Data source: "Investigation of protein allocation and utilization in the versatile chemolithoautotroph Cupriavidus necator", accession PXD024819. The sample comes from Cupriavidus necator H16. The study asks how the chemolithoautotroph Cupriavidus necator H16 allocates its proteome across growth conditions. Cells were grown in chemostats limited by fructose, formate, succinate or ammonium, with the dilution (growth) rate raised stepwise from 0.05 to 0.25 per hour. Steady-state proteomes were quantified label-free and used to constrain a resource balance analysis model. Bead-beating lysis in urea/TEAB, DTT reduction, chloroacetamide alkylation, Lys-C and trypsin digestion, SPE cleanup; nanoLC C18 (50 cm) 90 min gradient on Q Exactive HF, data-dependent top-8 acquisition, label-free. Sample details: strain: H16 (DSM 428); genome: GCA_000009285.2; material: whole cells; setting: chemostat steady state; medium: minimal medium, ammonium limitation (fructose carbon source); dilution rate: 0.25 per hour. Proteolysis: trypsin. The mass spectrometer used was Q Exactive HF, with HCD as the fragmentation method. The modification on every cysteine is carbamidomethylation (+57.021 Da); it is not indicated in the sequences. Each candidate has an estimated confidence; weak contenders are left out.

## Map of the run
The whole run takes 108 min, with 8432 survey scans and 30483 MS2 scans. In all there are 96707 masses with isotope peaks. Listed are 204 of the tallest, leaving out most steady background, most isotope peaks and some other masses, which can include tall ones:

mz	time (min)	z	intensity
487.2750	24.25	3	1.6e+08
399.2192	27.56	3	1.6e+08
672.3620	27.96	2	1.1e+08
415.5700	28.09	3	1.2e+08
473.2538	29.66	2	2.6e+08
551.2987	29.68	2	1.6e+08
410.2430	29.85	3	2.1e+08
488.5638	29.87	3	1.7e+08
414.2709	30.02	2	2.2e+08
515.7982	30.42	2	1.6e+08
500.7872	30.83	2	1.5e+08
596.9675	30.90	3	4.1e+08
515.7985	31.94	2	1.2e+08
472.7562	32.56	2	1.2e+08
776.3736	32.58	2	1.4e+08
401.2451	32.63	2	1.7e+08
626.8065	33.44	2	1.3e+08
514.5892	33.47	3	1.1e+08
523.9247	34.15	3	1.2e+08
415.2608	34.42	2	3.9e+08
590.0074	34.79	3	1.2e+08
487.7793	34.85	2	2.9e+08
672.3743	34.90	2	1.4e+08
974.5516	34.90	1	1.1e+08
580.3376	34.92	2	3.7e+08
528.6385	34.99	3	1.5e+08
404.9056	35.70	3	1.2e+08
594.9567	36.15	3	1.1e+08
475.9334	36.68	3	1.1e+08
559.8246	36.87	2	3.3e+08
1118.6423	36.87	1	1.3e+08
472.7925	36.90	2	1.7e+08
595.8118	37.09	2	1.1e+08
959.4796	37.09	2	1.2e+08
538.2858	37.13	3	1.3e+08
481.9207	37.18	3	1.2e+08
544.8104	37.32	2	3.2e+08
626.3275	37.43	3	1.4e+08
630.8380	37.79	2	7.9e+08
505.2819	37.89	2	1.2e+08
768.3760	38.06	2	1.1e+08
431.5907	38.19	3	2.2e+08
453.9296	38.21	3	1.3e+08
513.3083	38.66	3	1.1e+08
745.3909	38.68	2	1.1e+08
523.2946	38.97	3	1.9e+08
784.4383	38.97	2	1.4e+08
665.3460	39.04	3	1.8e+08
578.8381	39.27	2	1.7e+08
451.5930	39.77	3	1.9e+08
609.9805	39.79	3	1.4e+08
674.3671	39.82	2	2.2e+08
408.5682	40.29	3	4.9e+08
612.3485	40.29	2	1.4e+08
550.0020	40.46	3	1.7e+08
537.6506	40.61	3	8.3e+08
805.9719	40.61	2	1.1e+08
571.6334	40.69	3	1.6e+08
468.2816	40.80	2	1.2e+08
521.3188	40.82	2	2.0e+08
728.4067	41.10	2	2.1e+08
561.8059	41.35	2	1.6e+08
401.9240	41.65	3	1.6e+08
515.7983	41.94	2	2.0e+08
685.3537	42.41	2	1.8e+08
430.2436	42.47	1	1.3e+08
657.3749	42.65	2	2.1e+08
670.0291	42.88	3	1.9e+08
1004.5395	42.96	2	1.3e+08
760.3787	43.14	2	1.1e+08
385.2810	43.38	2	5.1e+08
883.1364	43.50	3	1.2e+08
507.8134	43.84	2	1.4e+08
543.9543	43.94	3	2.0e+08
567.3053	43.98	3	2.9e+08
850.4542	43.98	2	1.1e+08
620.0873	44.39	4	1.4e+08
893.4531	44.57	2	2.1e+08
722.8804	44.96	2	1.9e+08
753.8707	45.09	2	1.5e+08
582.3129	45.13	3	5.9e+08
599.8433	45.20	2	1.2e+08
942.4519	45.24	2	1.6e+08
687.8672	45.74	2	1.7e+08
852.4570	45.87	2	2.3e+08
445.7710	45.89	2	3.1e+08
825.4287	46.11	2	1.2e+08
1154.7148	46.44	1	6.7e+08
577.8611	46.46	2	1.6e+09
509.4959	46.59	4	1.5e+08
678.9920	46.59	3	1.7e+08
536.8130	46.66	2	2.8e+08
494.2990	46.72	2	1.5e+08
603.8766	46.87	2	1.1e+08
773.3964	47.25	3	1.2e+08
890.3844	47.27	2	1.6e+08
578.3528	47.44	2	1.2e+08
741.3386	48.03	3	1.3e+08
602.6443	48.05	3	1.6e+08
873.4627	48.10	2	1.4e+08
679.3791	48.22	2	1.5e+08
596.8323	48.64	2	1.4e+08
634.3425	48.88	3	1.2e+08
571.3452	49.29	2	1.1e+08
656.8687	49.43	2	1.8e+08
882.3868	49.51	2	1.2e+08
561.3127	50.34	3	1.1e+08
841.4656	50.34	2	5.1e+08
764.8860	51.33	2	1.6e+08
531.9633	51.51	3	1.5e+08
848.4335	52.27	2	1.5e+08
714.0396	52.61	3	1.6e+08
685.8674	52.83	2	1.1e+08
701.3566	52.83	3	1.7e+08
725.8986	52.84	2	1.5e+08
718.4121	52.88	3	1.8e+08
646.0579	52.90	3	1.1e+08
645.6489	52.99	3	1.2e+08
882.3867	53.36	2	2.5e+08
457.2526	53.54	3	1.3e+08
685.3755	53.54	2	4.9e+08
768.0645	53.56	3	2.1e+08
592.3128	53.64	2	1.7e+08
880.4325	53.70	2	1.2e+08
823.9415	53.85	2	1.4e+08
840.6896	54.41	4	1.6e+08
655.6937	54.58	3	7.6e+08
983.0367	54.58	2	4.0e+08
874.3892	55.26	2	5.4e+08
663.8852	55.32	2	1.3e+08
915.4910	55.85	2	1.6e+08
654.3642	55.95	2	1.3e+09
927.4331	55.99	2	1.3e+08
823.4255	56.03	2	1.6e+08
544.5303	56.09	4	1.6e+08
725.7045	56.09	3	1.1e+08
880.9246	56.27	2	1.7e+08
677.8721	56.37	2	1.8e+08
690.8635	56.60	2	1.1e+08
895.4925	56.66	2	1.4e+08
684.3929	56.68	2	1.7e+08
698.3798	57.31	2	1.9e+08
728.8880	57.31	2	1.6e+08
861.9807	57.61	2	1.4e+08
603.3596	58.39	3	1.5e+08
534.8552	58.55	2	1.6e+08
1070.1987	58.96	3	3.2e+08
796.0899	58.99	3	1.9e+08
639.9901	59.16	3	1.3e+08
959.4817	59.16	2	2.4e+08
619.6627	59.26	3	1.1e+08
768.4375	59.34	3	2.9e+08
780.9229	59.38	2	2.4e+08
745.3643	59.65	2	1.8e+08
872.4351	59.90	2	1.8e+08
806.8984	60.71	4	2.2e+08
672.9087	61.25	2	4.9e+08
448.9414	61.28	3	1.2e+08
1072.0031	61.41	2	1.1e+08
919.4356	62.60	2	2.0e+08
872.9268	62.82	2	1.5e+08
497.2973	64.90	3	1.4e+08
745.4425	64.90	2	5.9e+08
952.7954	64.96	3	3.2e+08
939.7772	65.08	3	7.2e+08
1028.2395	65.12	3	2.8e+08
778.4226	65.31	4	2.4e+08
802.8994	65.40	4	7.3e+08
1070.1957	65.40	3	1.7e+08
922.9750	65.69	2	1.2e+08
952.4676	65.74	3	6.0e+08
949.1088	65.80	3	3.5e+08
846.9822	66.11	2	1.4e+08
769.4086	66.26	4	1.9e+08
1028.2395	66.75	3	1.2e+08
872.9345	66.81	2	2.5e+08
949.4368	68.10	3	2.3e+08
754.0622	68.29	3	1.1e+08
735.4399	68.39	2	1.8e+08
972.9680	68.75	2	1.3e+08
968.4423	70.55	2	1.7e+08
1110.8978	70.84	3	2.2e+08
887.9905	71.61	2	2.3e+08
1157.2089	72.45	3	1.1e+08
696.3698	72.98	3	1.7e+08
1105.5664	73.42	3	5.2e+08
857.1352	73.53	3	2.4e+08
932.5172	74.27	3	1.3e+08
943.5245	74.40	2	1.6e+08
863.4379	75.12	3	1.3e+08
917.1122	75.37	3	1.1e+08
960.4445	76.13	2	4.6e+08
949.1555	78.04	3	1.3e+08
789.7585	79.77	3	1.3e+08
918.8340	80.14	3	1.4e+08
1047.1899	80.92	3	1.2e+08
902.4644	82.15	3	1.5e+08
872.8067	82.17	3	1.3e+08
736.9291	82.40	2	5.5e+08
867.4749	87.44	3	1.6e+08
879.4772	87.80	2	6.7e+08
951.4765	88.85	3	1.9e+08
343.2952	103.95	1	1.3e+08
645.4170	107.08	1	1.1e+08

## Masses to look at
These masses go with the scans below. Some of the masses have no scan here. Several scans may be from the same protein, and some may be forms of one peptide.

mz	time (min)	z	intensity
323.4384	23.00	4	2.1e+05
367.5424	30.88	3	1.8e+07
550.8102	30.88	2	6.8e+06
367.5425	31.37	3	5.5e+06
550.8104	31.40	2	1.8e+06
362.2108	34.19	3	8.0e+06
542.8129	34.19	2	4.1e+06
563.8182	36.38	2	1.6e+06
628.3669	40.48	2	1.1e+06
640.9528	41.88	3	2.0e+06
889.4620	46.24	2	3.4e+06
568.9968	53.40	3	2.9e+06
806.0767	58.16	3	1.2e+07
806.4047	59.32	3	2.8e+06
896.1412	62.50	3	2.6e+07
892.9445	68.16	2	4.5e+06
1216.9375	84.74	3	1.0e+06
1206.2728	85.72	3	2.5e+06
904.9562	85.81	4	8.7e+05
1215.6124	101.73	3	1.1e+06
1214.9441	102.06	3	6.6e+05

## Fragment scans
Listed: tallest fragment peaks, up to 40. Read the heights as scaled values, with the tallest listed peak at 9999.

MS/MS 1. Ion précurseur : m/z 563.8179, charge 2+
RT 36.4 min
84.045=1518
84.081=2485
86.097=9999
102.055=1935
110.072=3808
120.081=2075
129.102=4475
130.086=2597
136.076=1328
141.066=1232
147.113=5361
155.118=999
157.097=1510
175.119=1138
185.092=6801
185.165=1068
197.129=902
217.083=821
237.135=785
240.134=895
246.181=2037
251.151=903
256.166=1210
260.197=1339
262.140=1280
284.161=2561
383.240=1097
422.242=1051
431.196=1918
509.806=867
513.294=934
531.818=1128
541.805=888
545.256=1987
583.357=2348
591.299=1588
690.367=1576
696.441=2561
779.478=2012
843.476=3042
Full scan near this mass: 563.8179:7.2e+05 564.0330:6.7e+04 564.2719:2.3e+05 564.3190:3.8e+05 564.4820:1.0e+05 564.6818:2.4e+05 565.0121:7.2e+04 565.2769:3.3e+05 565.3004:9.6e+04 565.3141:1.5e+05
Fragment annotation: y1 +K 147.11; y2 +V 246.18; y3 +H 383.24; y5 +SL 583.36; y6 +L 696.44; y7 +M(ox) 843.48; y7++ 422.24; b2 +(+26)-TG 185.09; b3 +V 284.16; b4 +M(ox) 431.20; y1-H2O 129.10; y1-NH3 130.09; y7-CH4SO 779.48; a2 157.10; a3 256.17; p-CH4SO++ 531.82; internal HV 237.14; internal LH 251.15; imm(K-NH3) 84.08; imm(L/I) 86.10; imm(H) 110.07
Matches:
1. (+26)-TGVM(ox)LSLHVK (65%)
2. anything else (35%)

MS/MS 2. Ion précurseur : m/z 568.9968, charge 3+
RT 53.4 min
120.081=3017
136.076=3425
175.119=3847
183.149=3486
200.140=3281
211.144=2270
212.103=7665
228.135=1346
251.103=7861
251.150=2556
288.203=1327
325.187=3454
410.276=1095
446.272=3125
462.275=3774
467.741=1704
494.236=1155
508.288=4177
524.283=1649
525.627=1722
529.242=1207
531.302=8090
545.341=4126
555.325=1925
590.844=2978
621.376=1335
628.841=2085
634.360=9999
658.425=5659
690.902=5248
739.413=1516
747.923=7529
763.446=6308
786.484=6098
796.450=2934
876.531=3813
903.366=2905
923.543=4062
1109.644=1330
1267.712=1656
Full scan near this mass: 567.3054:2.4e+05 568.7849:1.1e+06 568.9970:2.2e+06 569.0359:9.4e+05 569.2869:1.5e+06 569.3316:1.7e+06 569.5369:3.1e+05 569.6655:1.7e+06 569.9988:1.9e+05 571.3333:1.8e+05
Fragment annotation: y1 +R 175.12; y2 +I 288.20; y4 +SA 446.27; y5 +V 545.34; y6 +L 658.43; y7 +Q 786.48; y8 +H 923.54; y8++ 462.28; y10 +SV 1109.64; y10++ 555.33; y11++ +A 590.84; y12 +S 1267.71; y12++ 634.36; y13++ +I 690.90; y14++ +N 747.92; y15++ +P 796.45; y15+++ 531.30; b2 +LP 211.14; b3 +N 325.19; b10++ 524.28; y14-NH3++ 739.41; a2 183.15; internal NI-CO 200.14; internal PN 212.10; internal NI 228.14
Matches:
1. LPNISASVHQLVSAIR (99%)

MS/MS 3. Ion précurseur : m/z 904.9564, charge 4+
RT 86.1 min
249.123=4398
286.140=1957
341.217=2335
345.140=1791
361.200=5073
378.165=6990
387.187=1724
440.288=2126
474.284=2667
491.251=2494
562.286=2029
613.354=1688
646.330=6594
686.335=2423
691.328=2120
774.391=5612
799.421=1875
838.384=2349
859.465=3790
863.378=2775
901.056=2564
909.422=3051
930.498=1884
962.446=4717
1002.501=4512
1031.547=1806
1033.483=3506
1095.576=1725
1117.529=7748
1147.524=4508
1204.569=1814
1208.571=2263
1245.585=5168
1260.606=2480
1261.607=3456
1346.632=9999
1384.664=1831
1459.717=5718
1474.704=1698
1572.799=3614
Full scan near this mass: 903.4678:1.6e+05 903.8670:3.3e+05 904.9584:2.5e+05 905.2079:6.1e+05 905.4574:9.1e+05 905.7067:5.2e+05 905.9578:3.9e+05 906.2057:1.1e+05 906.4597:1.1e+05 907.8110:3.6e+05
Fragment annotation: y2 +WR 361.20; y3 +I 474.28; y5 +GD 646.33; y6 +Q 774.39; y8 +VE 1002.50; y9 +D 1117.53; y10 +Q 1245.59; y11 +T 1346.63; y12 +L 1459.72; y13 +L 1572.80; b2 +TF 249.12; b3 +E 378.17; b4 +I 491.25; b5 +A 562.29; b6 +E 691.33; b8 +DG 863.38; b9 +V 962.45; b10 +A 1033.48; b11 +N 1147.52; b12 +I 1260.61; b14 +VD 1474.70; internal GEV 286.14; internal TQD 345.14; internal TGEV 387.19; b12 iso1 1261.61
Matches:
1. TFEIAEDGVANIVDLATGEVLLTQDVEQGDIWR (99%)

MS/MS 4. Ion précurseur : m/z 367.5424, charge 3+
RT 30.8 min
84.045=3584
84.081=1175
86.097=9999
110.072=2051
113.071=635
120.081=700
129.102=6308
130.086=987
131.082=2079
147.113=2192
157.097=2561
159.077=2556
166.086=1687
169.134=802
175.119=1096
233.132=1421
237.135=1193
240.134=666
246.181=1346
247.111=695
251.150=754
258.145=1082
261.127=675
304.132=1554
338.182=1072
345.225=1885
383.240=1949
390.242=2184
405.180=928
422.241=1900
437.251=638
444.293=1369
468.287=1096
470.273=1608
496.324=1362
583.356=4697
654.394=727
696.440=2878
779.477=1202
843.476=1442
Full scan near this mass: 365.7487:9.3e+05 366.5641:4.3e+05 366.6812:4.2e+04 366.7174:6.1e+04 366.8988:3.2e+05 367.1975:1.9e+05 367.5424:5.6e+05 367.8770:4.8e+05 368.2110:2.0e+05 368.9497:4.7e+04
Fragment annotation: y1 +K 147.11; y2 +V 246.18; y3 +H 383.24; y4 +L 496.32; y5 +S 583.36; y6 +L 696.44; y7 +M(ox) 843.48; y7++ 422.24; b2 +TG 159.08; b3 +V 258.15; b4 +M(ox) 405.18; y1-H2O 129.10; y1-NH3 130.09; y7-CH4SO 779.48; y7-CH4SO++ 390.24; b3-H2O 240.13; a2 131.08; internal GV 157.10; internal M(ox)L-CO 233.13; internal HV 237.14; internal VM(ox) 247.11; internal LH 251.15; internal M(ox)L 261.13; internal GVM(ox) 304.13; internal SLH 338.18; internal SLHV 437.25; imm(K-NH3) 84.08; imm(L/I) 86.10; imm(H) 110.07
Matches:
1. TGVM(ox)LSLHVK (99%)
Further peaks fit a co-eluting peptide: IRAEIAVAVR, charge 3, m/z 366.56; its peaks: y1 175.12; y3 345.23; y4 444.29; b4 470.27; b6 654.39

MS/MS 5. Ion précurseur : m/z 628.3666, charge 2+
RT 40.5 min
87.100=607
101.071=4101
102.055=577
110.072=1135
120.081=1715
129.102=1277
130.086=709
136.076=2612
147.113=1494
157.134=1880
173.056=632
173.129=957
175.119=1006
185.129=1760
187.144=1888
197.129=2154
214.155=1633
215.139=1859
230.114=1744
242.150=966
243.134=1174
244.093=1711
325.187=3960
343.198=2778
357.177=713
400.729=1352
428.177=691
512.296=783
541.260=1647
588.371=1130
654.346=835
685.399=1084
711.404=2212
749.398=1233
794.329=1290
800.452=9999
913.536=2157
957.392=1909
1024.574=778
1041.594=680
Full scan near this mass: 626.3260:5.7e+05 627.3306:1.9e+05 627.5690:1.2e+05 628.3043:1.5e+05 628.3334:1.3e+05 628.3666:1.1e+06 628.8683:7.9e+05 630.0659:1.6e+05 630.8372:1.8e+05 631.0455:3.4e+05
Fragment annotation: y1 +K 147.11; y5 588.37; y7 +PD 800.45; y7++ 400.73; y8 +L 913.54; y9 +Q 1041.59; b2 +LT 215.14; b3 +Q 343.20; y1-H2O 129.10; y1-NH3 130.09; y9-NH3 1024.57; y9-H2O++ 512.30; b2-H2O 197.13; b3-H2O 325.19; a2 187.14; internal QL-CO 214.16; internal TQ 230.11; internal QL 242.15; internal PDTN 428.18; internal PDTNI 541.26; internal PDTNII 654.35; imm(Q) 101.07
Matches:
1. LTQLPDTNIIK (99%)

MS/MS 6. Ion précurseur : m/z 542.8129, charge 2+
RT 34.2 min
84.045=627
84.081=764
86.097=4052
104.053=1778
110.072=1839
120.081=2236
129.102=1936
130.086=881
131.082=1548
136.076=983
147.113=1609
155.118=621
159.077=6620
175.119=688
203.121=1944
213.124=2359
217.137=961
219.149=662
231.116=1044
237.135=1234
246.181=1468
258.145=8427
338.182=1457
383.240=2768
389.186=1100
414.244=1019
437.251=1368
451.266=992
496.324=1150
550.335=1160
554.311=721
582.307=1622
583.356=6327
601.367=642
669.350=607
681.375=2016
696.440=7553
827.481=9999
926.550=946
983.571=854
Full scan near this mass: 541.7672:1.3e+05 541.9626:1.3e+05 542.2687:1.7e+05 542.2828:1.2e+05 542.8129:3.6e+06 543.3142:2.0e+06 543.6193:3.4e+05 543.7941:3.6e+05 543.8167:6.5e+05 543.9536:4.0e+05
Against scan 4, the neutral mass is about 15.99 Da lighter. Recurring here: scan 4's b2, b3, y1, y2, y3, y4, y5 and y6. Shifted by that mass, divided by the ion's charge: that scan's b4 to 389.19, y7 to 827.48, y7++ to 414.24.
Fragment annotation: y1 +K 147.11; y2 +V 246.18; y3 +H 383.24; y4 +L 496.32; y5 +S 583.36; y6 +L 696.44; y7 +M 827.48; y7++ 414.24; y8 +V 926.55; y9 +G 983.57; b2 +TG 159.08; b3 +V 258.15; b4 +M 389.19; y1-H2O 129.10; y1-NH3 130.09; a2 131.08; internal VM-CO 203.12; internal VM 231.12; internal HV 237.14; internal SLH 338.18; internal SLHV 437.25; internal LSLH 451.27; imm(K-NH3) 84.08; imm(L/I) 86.10; imm(M) 104.05; imm(H) 110.07
Matches:
1. TGVMLSLHVK (99%)

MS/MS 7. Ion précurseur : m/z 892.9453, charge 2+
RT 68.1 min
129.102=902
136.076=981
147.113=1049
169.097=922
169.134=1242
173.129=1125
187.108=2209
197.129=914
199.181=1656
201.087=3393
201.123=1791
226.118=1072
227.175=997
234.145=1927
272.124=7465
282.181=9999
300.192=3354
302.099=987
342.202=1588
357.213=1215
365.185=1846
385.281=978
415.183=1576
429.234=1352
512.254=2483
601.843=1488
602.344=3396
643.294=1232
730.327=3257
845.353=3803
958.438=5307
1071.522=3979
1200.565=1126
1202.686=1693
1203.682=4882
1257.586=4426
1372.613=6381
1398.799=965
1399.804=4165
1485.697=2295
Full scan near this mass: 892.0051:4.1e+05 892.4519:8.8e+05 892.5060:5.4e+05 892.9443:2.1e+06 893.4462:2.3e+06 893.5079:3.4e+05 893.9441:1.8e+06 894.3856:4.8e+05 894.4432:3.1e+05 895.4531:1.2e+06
Fragment annotation: y1 +K 147.11; y2 +S 234.15; y3 +M 365.19; y4 +F 512.25; y5 +M 643.29; y6 +S 730.33; y7 +D 845.35; y8 +I 958.44; y9 +I 1071.52; y10 +E 1200.57; y11 +G 1257.59; y12 +D 1372.61; y13 +L 1485.70; b2 +VS 187.11; b3 +L 300.19; y1-H2O 129.10; b2-H2O 169.10; b3-H2O 282.18; internal SL-CO 173.13; internal LL-CO 199.18; internal SL 201.12; internal LL 227.18; internal DGE 302.10; internal LLD 342.20; internal LDGE 415.18; internal SLLD 429.23
Matches:
1. VSLLDGEIIDSMFMSK (99%)

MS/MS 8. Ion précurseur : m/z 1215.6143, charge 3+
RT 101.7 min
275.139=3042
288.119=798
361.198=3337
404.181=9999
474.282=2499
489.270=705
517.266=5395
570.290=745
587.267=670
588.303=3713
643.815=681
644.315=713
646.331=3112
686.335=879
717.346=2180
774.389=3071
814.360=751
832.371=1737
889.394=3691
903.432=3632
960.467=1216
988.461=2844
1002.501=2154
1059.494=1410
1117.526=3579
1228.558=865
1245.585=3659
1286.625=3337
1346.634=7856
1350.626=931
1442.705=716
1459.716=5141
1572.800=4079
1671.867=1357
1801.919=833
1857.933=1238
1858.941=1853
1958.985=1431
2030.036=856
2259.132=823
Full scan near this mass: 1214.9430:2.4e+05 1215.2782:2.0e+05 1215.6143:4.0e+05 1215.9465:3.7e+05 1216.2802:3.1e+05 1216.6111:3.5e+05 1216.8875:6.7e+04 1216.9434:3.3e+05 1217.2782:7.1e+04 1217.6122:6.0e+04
Fragment annotation: y2 +WR 361.20; y3 +I 474.28; y5 +GD 646.33; y6 +Q 774.39; y7 +E 903.43; y8 +V 1002.50; y9 +D 1117.53; y10 +Q 1245.59; y11 +T 1346.63; y12 +L 1459.72; y13 +L 1572.80; y14 +V 1671.87; y16 +GE 1857.93; y17 +T 1958.99; y18 +A 2030.04; y10-NH3 1228.56; internal TGE 288.12; y16 iso1 1858.94
Matches:
1. TFEIAEDGVVNIVDLATGEVLLTQDVEQGDIWR (90%)

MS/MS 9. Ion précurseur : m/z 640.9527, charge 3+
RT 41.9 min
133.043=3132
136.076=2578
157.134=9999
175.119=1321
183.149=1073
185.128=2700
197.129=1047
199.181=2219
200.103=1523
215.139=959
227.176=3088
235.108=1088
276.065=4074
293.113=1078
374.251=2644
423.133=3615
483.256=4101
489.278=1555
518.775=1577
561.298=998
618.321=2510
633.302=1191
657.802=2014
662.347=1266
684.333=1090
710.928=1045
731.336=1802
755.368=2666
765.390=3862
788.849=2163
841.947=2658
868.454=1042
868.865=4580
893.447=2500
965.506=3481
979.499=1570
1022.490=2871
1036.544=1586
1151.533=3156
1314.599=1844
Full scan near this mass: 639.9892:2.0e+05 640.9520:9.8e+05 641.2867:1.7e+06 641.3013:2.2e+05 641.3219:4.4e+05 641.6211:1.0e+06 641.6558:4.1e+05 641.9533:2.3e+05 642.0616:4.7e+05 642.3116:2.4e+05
Fragment annotation: y3 +ARK 374.25; y4 +D 489.28; y5 +E 618.32; y6 +F 765.39; y7 +Q 893.45; y8 +E 1022.49; y9 +E 1151.53; y10 +Y 1314.60; y10++ 657.80; y11++ +F 731.34; y12++ +D 788.85; y13++ +C 868.87; b2 +AL 185.13; a2 157.13; internal CD 276.07; internal YE 293.11; internal CDF 423.13; imm(C(cam)) 133.04; imm(Y) 136.08
Matches:
1. ALCDFYEEQFEDARK (99%)

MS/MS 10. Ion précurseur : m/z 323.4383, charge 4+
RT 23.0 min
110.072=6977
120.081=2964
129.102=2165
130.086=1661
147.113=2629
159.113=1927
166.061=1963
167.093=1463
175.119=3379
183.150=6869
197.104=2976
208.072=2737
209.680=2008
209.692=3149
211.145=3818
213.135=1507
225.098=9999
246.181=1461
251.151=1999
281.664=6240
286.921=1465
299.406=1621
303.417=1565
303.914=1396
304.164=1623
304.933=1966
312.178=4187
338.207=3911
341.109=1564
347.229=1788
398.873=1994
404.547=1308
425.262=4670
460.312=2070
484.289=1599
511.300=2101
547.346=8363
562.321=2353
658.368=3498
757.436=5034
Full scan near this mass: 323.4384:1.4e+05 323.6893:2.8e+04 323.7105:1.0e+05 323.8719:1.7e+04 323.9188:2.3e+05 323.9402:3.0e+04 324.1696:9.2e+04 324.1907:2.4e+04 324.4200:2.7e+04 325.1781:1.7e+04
Fragment annotation: y1 +K 147.11; y2 +V 246.18; y3++ +A 159.11; y5 +GH 511.30; y6 +F 658.37; y7 +V 757.44; y9++ +PI 484.29; y1-H2O 129.10; y1-NH3 130.09; internal VFG 304.16; imm(H) 110.07; imm(F) 120.08
Matches:
1. VSHPIVFGHAVK (99%)

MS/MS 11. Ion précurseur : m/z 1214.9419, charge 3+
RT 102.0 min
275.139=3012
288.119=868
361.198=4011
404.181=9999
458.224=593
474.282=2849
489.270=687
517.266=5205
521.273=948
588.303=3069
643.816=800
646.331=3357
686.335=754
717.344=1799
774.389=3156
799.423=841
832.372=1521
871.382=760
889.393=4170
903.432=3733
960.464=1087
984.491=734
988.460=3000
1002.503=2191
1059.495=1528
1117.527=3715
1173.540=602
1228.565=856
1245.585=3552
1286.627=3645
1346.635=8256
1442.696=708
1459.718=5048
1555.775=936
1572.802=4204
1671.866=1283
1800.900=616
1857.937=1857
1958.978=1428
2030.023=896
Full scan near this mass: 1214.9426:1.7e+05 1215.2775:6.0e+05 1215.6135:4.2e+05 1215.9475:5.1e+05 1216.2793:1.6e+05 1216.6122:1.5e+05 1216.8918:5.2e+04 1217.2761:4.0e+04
Compared with scan 3, the neutral mass is about 26.01 Da heavier. The peaks in common include that scan's y5, y6, y8, y9, y10, y11, y12 and y13. Shifted by that mass: that scan's b2 to 275.14, b3 to 404.18, b4 to 517.27, b5 to 588.30, b6 to 717.34.
Fragment annotation: y2 +WR 361.20; y3 +I 474.28; y5 +GD 646.33; y6 +Q 774.39; y7 +E 903.43; y8 +V 1002.50; y9 +D 1117.53; y10 +Q 1245.59; y11 +T 1346.64; y12 +L 1459.72; y13 +L 1572.80; y14 +V 1671.87; y15 +E 1800.90; y16 +G 1857.94; y17 +T 1958.98; y18 +A 2030.02; b2 +(+26)-TF 275.14; b3 +E 404.18; b4 +I 517.27; b5 +A 588.30; b6 +E 717.34; b7 +D 832.37; b8 +G 889.39; b9 +V 988.46; b10 +A 1059.50; b11 +N 1173.54; b12 +I 1286.63; y8-H2O 984.49; y10-NH3 1228.57; y12-NH3 1442.70; y13-NH3 1555.78; b8-H2O 871.38; a4 489.27; a9 960.46; internal TGE 288.12; internal LTQD 458.22
Matches:
1. (+26)-TFEIAEDGVANIVDLATGEVLLTQDVEQGDIWR (85%)
2. anything else (15%)

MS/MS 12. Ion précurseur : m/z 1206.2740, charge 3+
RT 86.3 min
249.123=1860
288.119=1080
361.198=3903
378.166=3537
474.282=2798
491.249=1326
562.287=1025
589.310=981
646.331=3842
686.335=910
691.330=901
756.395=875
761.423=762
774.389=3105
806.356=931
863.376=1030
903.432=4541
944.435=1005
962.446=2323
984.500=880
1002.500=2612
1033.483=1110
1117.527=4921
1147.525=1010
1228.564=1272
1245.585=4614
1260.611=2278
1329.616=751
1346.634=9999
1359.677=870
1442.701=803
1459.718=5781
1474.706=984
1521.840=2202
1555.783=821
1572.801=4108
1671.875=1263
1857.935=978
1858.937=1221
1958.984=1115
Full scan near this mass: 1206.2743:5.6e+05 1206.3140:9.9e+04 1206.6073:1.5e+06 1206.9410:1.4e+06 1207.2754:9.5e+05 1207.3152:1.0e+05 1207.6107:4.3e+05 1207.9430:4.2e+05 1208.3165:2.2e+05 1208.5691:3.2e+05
Same neutral mass as scan 3, at another charge and at about the same time. Shared peaks include scan 3's y5, y6, y8, y9, y10, y11, y12 and y13.
Fragment annotation: y2 +WR 361.20; y3 +I 474.28; y4 +D 589.31; y5 +G 646.33; y6 +Q 774.39; y7 +E 903.43; y8 +V 1002.50; y9 +D 1117.53; y10 +Q 1245.59; y11 +T 1346.63; y12 +L 1459.72; y13 +L 1572.80; y14 +V 1671.88; y16 +GE 1857.94; y17 +T 1958.98; b2 +TF 249.12; b3 +E 378.17; b4 +I 491.25; b5 +A 562.29; b6 +E 691.33; b7 +D 806.36; b8 +G 863.38; b9 +V 962.45; b10 +A 1033.48; b11 +N 1147.53; b12 +I 1260.61; b13 +V 1359.68; b14 +D 1474.71; y10-NH3 1228.56; y11-NH3 1329.62; y12-NH3 1442.70; y13-NH3 1555.78; b9-H2O 944.44; internal TGE 288.12; y16 iso1 1858.94
Matches:
1. TFEIAEDGVANIVDLATGEVLLTQDVEQGDIWR (99%)

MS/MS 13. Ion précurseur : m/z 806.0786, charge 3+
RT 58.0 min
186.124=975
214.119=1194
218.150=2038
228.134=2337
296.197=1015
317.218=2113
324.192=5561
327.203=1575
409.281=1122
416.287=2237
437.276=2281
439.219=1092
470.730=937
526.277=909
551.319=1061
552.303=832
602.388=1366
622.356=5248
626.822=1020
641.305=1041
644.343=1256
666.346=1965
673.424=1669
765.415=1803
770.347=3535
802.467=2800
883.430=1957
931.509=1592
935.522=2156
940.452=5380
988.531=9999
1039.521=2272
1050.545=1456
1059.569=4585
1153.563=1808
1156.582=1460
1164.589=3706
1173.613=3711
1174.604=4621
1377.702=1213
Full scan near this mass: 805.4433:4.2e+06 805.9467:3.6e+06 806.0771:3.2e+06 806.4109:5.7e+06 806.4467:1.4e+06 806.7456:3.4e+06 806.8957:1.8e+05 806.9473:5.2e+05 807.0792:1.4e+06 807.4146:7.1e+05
Fragment annotation: y3 +YEK 439.22; y4 +L 552.30; y5 +N 666.35; y6 +V 765.42; y8 +GL 935.52; y9 +N(deam) 1050.55; y10 +N 1164.59; y12 +NV 1377.70; b5 526.28; b6 +D 641.31; b7 +E 770.35; b8 +L 883.43; b9 +G 940.45; b9++ 470.73; b10 +V 1039.52; b11 +N 1153.56; b12++ +V 626.82; internal LVN 327.20
Matches:
1. HGALFDELGVNVNN(deam)GLVNLYEK (98%)

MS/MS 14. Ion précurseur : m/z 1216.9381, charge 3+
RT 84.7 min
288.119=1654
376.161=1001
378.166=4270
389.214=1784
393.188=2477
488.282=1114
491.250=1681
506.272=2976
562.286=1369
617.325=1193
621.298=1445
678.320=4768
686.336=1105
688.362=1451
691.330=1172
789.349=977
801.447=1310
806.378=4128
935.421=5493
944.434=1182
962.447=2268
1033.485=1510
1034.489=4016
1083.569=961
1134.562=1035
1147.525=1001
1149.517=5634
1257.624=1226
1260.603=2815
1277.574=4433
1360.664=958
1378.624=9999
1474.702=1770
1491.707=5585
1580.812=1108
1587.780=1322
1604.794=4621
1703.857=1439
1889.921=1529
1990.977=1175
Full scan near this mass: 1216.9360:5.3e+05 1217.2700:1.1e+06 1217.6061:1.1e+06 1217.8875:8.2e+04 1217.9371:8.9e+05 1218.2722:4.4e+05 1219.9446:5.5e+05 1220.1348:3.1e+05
Against scan 12, this peptide measures about 31.99 Da heavier. Shared peaks include scan 12's b4, b5, b6, b9, b10, b11, b12 and b14. Shifted by that mass: scan 12's y2 to 393.19, y3 to 506.27, y4 to 621.30, y5 to 678.32, y6 to 806.38.
Fragment annotation: y2 +W(diox)R 393.19; y3 +I 506.27; y4 +D 621.30; y5 +G 678.32; y6 +Q 806.38; y7 +E 935.42; y8 +V 1034.49; y9 +D 1149.52; y10 +Q 1277.57; y11 +T 1378.62; y12 +L 1491.71; y13 +L 1604.79; y14 +V 1703.86; y16 +GE 1889.92; y17 +T 1990.98; b3 +TFE 378.17; b4 +I 491.25; b5 +A 562.29; b6 +E 691.33; b9 +DGV 962.45; b10 +A 1033.49; b11 +N 1147.53; b12 +I 1260.60; b14 +VD 1474.70; b15 +L 1587.78; y2-NH3 376.16; y6-NH3 789.35; b9-H2O 944.43; internal TGE 288.12
Matches:
1. TFEIAEDGVANIVDLATGEVLLTQDVEQGDIW(diox)R (90%)

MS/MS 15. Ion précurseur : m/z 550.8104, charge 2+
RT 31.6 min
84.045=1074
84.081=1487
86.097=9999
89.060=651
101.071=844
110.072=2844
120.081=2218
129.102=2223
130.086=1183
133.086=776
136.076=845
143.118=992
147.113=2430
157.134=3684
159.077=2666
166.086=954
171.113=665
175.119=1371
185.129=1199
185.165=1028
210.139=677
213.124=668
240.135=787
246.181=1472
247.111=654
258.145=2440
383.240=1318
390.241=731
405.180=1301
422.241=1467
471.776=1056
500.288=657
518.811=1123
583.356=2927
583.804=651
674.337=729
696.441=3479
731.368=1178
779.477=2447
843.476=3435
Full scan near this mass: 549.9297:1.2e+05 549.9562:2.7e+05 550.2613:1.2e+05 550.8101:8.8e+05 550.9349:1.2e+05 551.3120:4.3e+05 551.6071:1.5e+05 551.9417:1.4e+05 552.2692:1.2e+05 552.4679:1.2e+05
The same neutral mass as scan 4, in a different charge state. Shared peaks include that scan's b4, y1, y2, y3, y5, y6, y7 and y7++.
Fragment annotation: y1 +K 147.11; y2 +V 246.18; y3 +H 383.24; y5 +SL 583.36; y6 +L 696.44; y7 +M(ox) 843.48; y7++ 422.24; y8++ +V 471.78; y9++ +G 500.29; b2 +TG 159.08; b3 +V 258.15; b4 +M(ox) 405.18; y1-H2O 129.10; y1-NH3 130.09; y7-CH4SO 779.48; y7-CH4SO++ 390.24; b3-H2O 240.14; p-CH4SO++ 518.81; internal VM(ox) 247.11; imm(K-NH3) 84.08; imm(L/I) 86.10; imm(H) 110.07
Matches:
1. TGVM(ox)LSLHVK (99%)

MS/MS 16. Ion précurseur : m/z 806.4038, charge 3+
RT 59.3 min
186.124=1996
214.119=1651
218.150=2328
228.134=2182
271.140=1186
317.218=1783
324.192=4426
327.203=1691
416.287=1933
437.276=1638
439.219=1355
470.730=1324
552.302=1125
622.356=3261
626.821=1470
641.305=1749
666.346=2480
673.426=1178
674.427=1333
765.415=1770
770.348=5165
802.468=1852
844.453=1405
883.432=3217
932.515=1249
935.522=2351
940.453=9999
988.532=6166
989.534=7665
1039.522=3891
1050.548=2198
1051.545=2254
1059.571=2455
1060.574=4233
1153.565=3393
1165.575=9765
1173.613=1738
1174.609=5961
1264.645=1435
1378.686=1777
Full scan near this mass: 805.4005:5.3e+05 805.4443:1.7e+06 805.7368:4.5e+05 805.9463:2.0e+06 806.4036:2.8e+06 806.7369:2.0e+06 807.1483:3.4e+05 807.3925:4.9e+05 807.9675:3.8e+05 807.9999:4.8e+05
Relative to scan 13, the neutral mass is about 0.98 Da heavier. The peaks in common include that scan's b11, b12++, y3, y4, y5, y6, y8 and y9. Moved by the same mass: scan 13's y10 to 1165.58, y12 to 1378.69.
Fragment annotation: y3 +YEK 439.22; y4 +L 552.30; y5 +N 666.35; y6 +V 765.42; y8 +GL 935.52; y9 +N(deam) 1050.55; y10 +N(deam) 1165.58; y11 +V 1264.65; y12 +N 1378.69; b6 641.31; b7 +E 770.35; b8 +L 883.43; b9 +G 940.45; b9++ 470.73; b10 +V 1039.52; b11 +N 1153.57; b12++ +V 626.82; internal VN-CO 186.12; internal VN 214.12; internal NL 228.13; internal GVN 271.14; internal LVN 327.20; y9 iso1 1051.55
Matches:
1. HGALFDELGVNVN(deam)N(deam)GLVNLYEK (99%)

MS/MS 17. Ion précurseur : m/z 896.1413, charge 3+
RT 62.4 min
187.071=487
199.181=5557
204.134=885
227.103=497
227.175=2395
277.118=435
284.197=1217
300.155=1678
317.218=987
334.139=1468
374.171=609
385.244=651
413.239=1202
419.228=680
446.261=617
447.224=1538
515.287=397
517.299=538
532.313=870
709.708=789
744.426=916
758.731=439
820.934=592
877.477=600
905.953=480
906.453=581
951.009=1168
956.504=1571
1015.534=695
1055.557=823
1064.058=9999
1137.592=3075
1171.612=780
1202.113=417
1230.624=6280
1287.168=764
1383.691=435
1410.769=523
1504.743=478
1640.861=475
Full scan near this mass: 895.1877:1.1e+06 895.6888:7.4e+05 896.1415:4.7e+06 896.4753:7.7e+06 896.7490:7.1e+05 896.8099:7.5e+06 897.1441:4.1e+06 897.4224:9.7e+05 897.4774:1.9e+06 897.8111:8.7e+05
Fragment annotation: y2 +GK 204.13; y3 +L 317.22; y4 +E 446.26; y5 +A 517.30; y7 +NL 744.43; y9 +PD 956.50; y13 1410.77; y15 +TE 1640.86; y15++ 820.93; y16++ +L 877.48; y17++ +F 951.01; y18++ +E 1015.53; y19++ +P 1064.06; y20++ +F 1137.59; y21++ +E 1202.11; y22++ +G 1230.62; y23++ +L 1287.17; b2 +IL 227.18; b3 +G 284.20; b4 +E 413.24; a2 199.18; a4 385.24; internal GE 187.07; internal PE 227.10; internal EF 277.12; internal LGE 300.16; internal GEF 334.14; internal EFP 374.17; internal LGEF 447.22
Matches:
1. ILGEFPEFLTEAQRVPDNLAELGK (99%)

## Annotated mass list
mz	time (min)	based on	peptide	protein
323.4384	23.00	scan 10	VSHPIVFGHAVK	icd2
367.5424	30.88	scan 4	TGVM(ox)LSLHVK	icd2
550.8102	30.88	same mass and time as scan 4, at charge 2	TGVM(ox)LSLHVK	icd2
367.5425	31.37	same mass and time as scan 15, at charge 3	TGVM(ox)LSLHVK	icd2
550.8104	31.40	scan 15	TGVM(ox)LSLHVK	icd2
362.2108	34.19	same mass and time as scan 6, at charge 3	TGVMLSLHVK	icd2
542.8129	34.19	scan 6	TGVMLSLHVK	icd2
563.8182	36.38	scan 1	(+26)-TGVM(ox)LSLHVK (uncertain)	icd2, if the peptide is right
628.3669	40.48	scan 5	LTQLPDTNIIK	icd2
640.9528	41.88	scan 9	ALCDFYEEQFEDARK	icd2
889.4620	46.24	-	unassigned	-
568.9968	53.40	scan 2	LPNISASVHQLVSAIR	icd2
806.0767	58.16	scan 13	HGALFDELGVNVNN(deam)GLVNLYEK	icd2
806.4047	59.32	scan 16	HGALFDELGVNVN(deam)N(deam)GLVNLYEK	icd2
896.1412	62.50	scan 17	ILGEFPEFLTEAQRVPDNLAELGK	icd2
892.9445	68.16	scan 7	VSLLDGEIIDSMFMSK	icd2
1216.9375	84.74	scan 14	TFEIAEDGVANIVDLATGEVLLTQDVEQGDIW(diox)R	icd2
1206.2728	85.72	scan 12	TFEIAEDGVANIVDLATGEVLLTQDVEQGDIWR	icd2
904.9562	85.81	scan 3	TFEIAEDGVANIVDLATGEVLLTQDVEQGDIWR	icd2
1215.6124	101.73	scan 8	TFEIAEDGVVNIVDLATGEVLLTQDVEQGDIWR	a variant or close relative of icd2
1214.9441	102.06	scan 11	(+26)-TFEIAEDGVANIVDLATGEVLLTQDVEQGDIWR	icd2

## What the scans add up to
- Scans 2, 3, 4, 5, 6, 7, 8, 9, 10, 11, 12, 13, 14, 15, 16 and 17: 10 peptides of Isocitrate dehydrogenase [NADP] (icd2, Q0JZW1) or of its close relatives. Scan 1 may belong here too.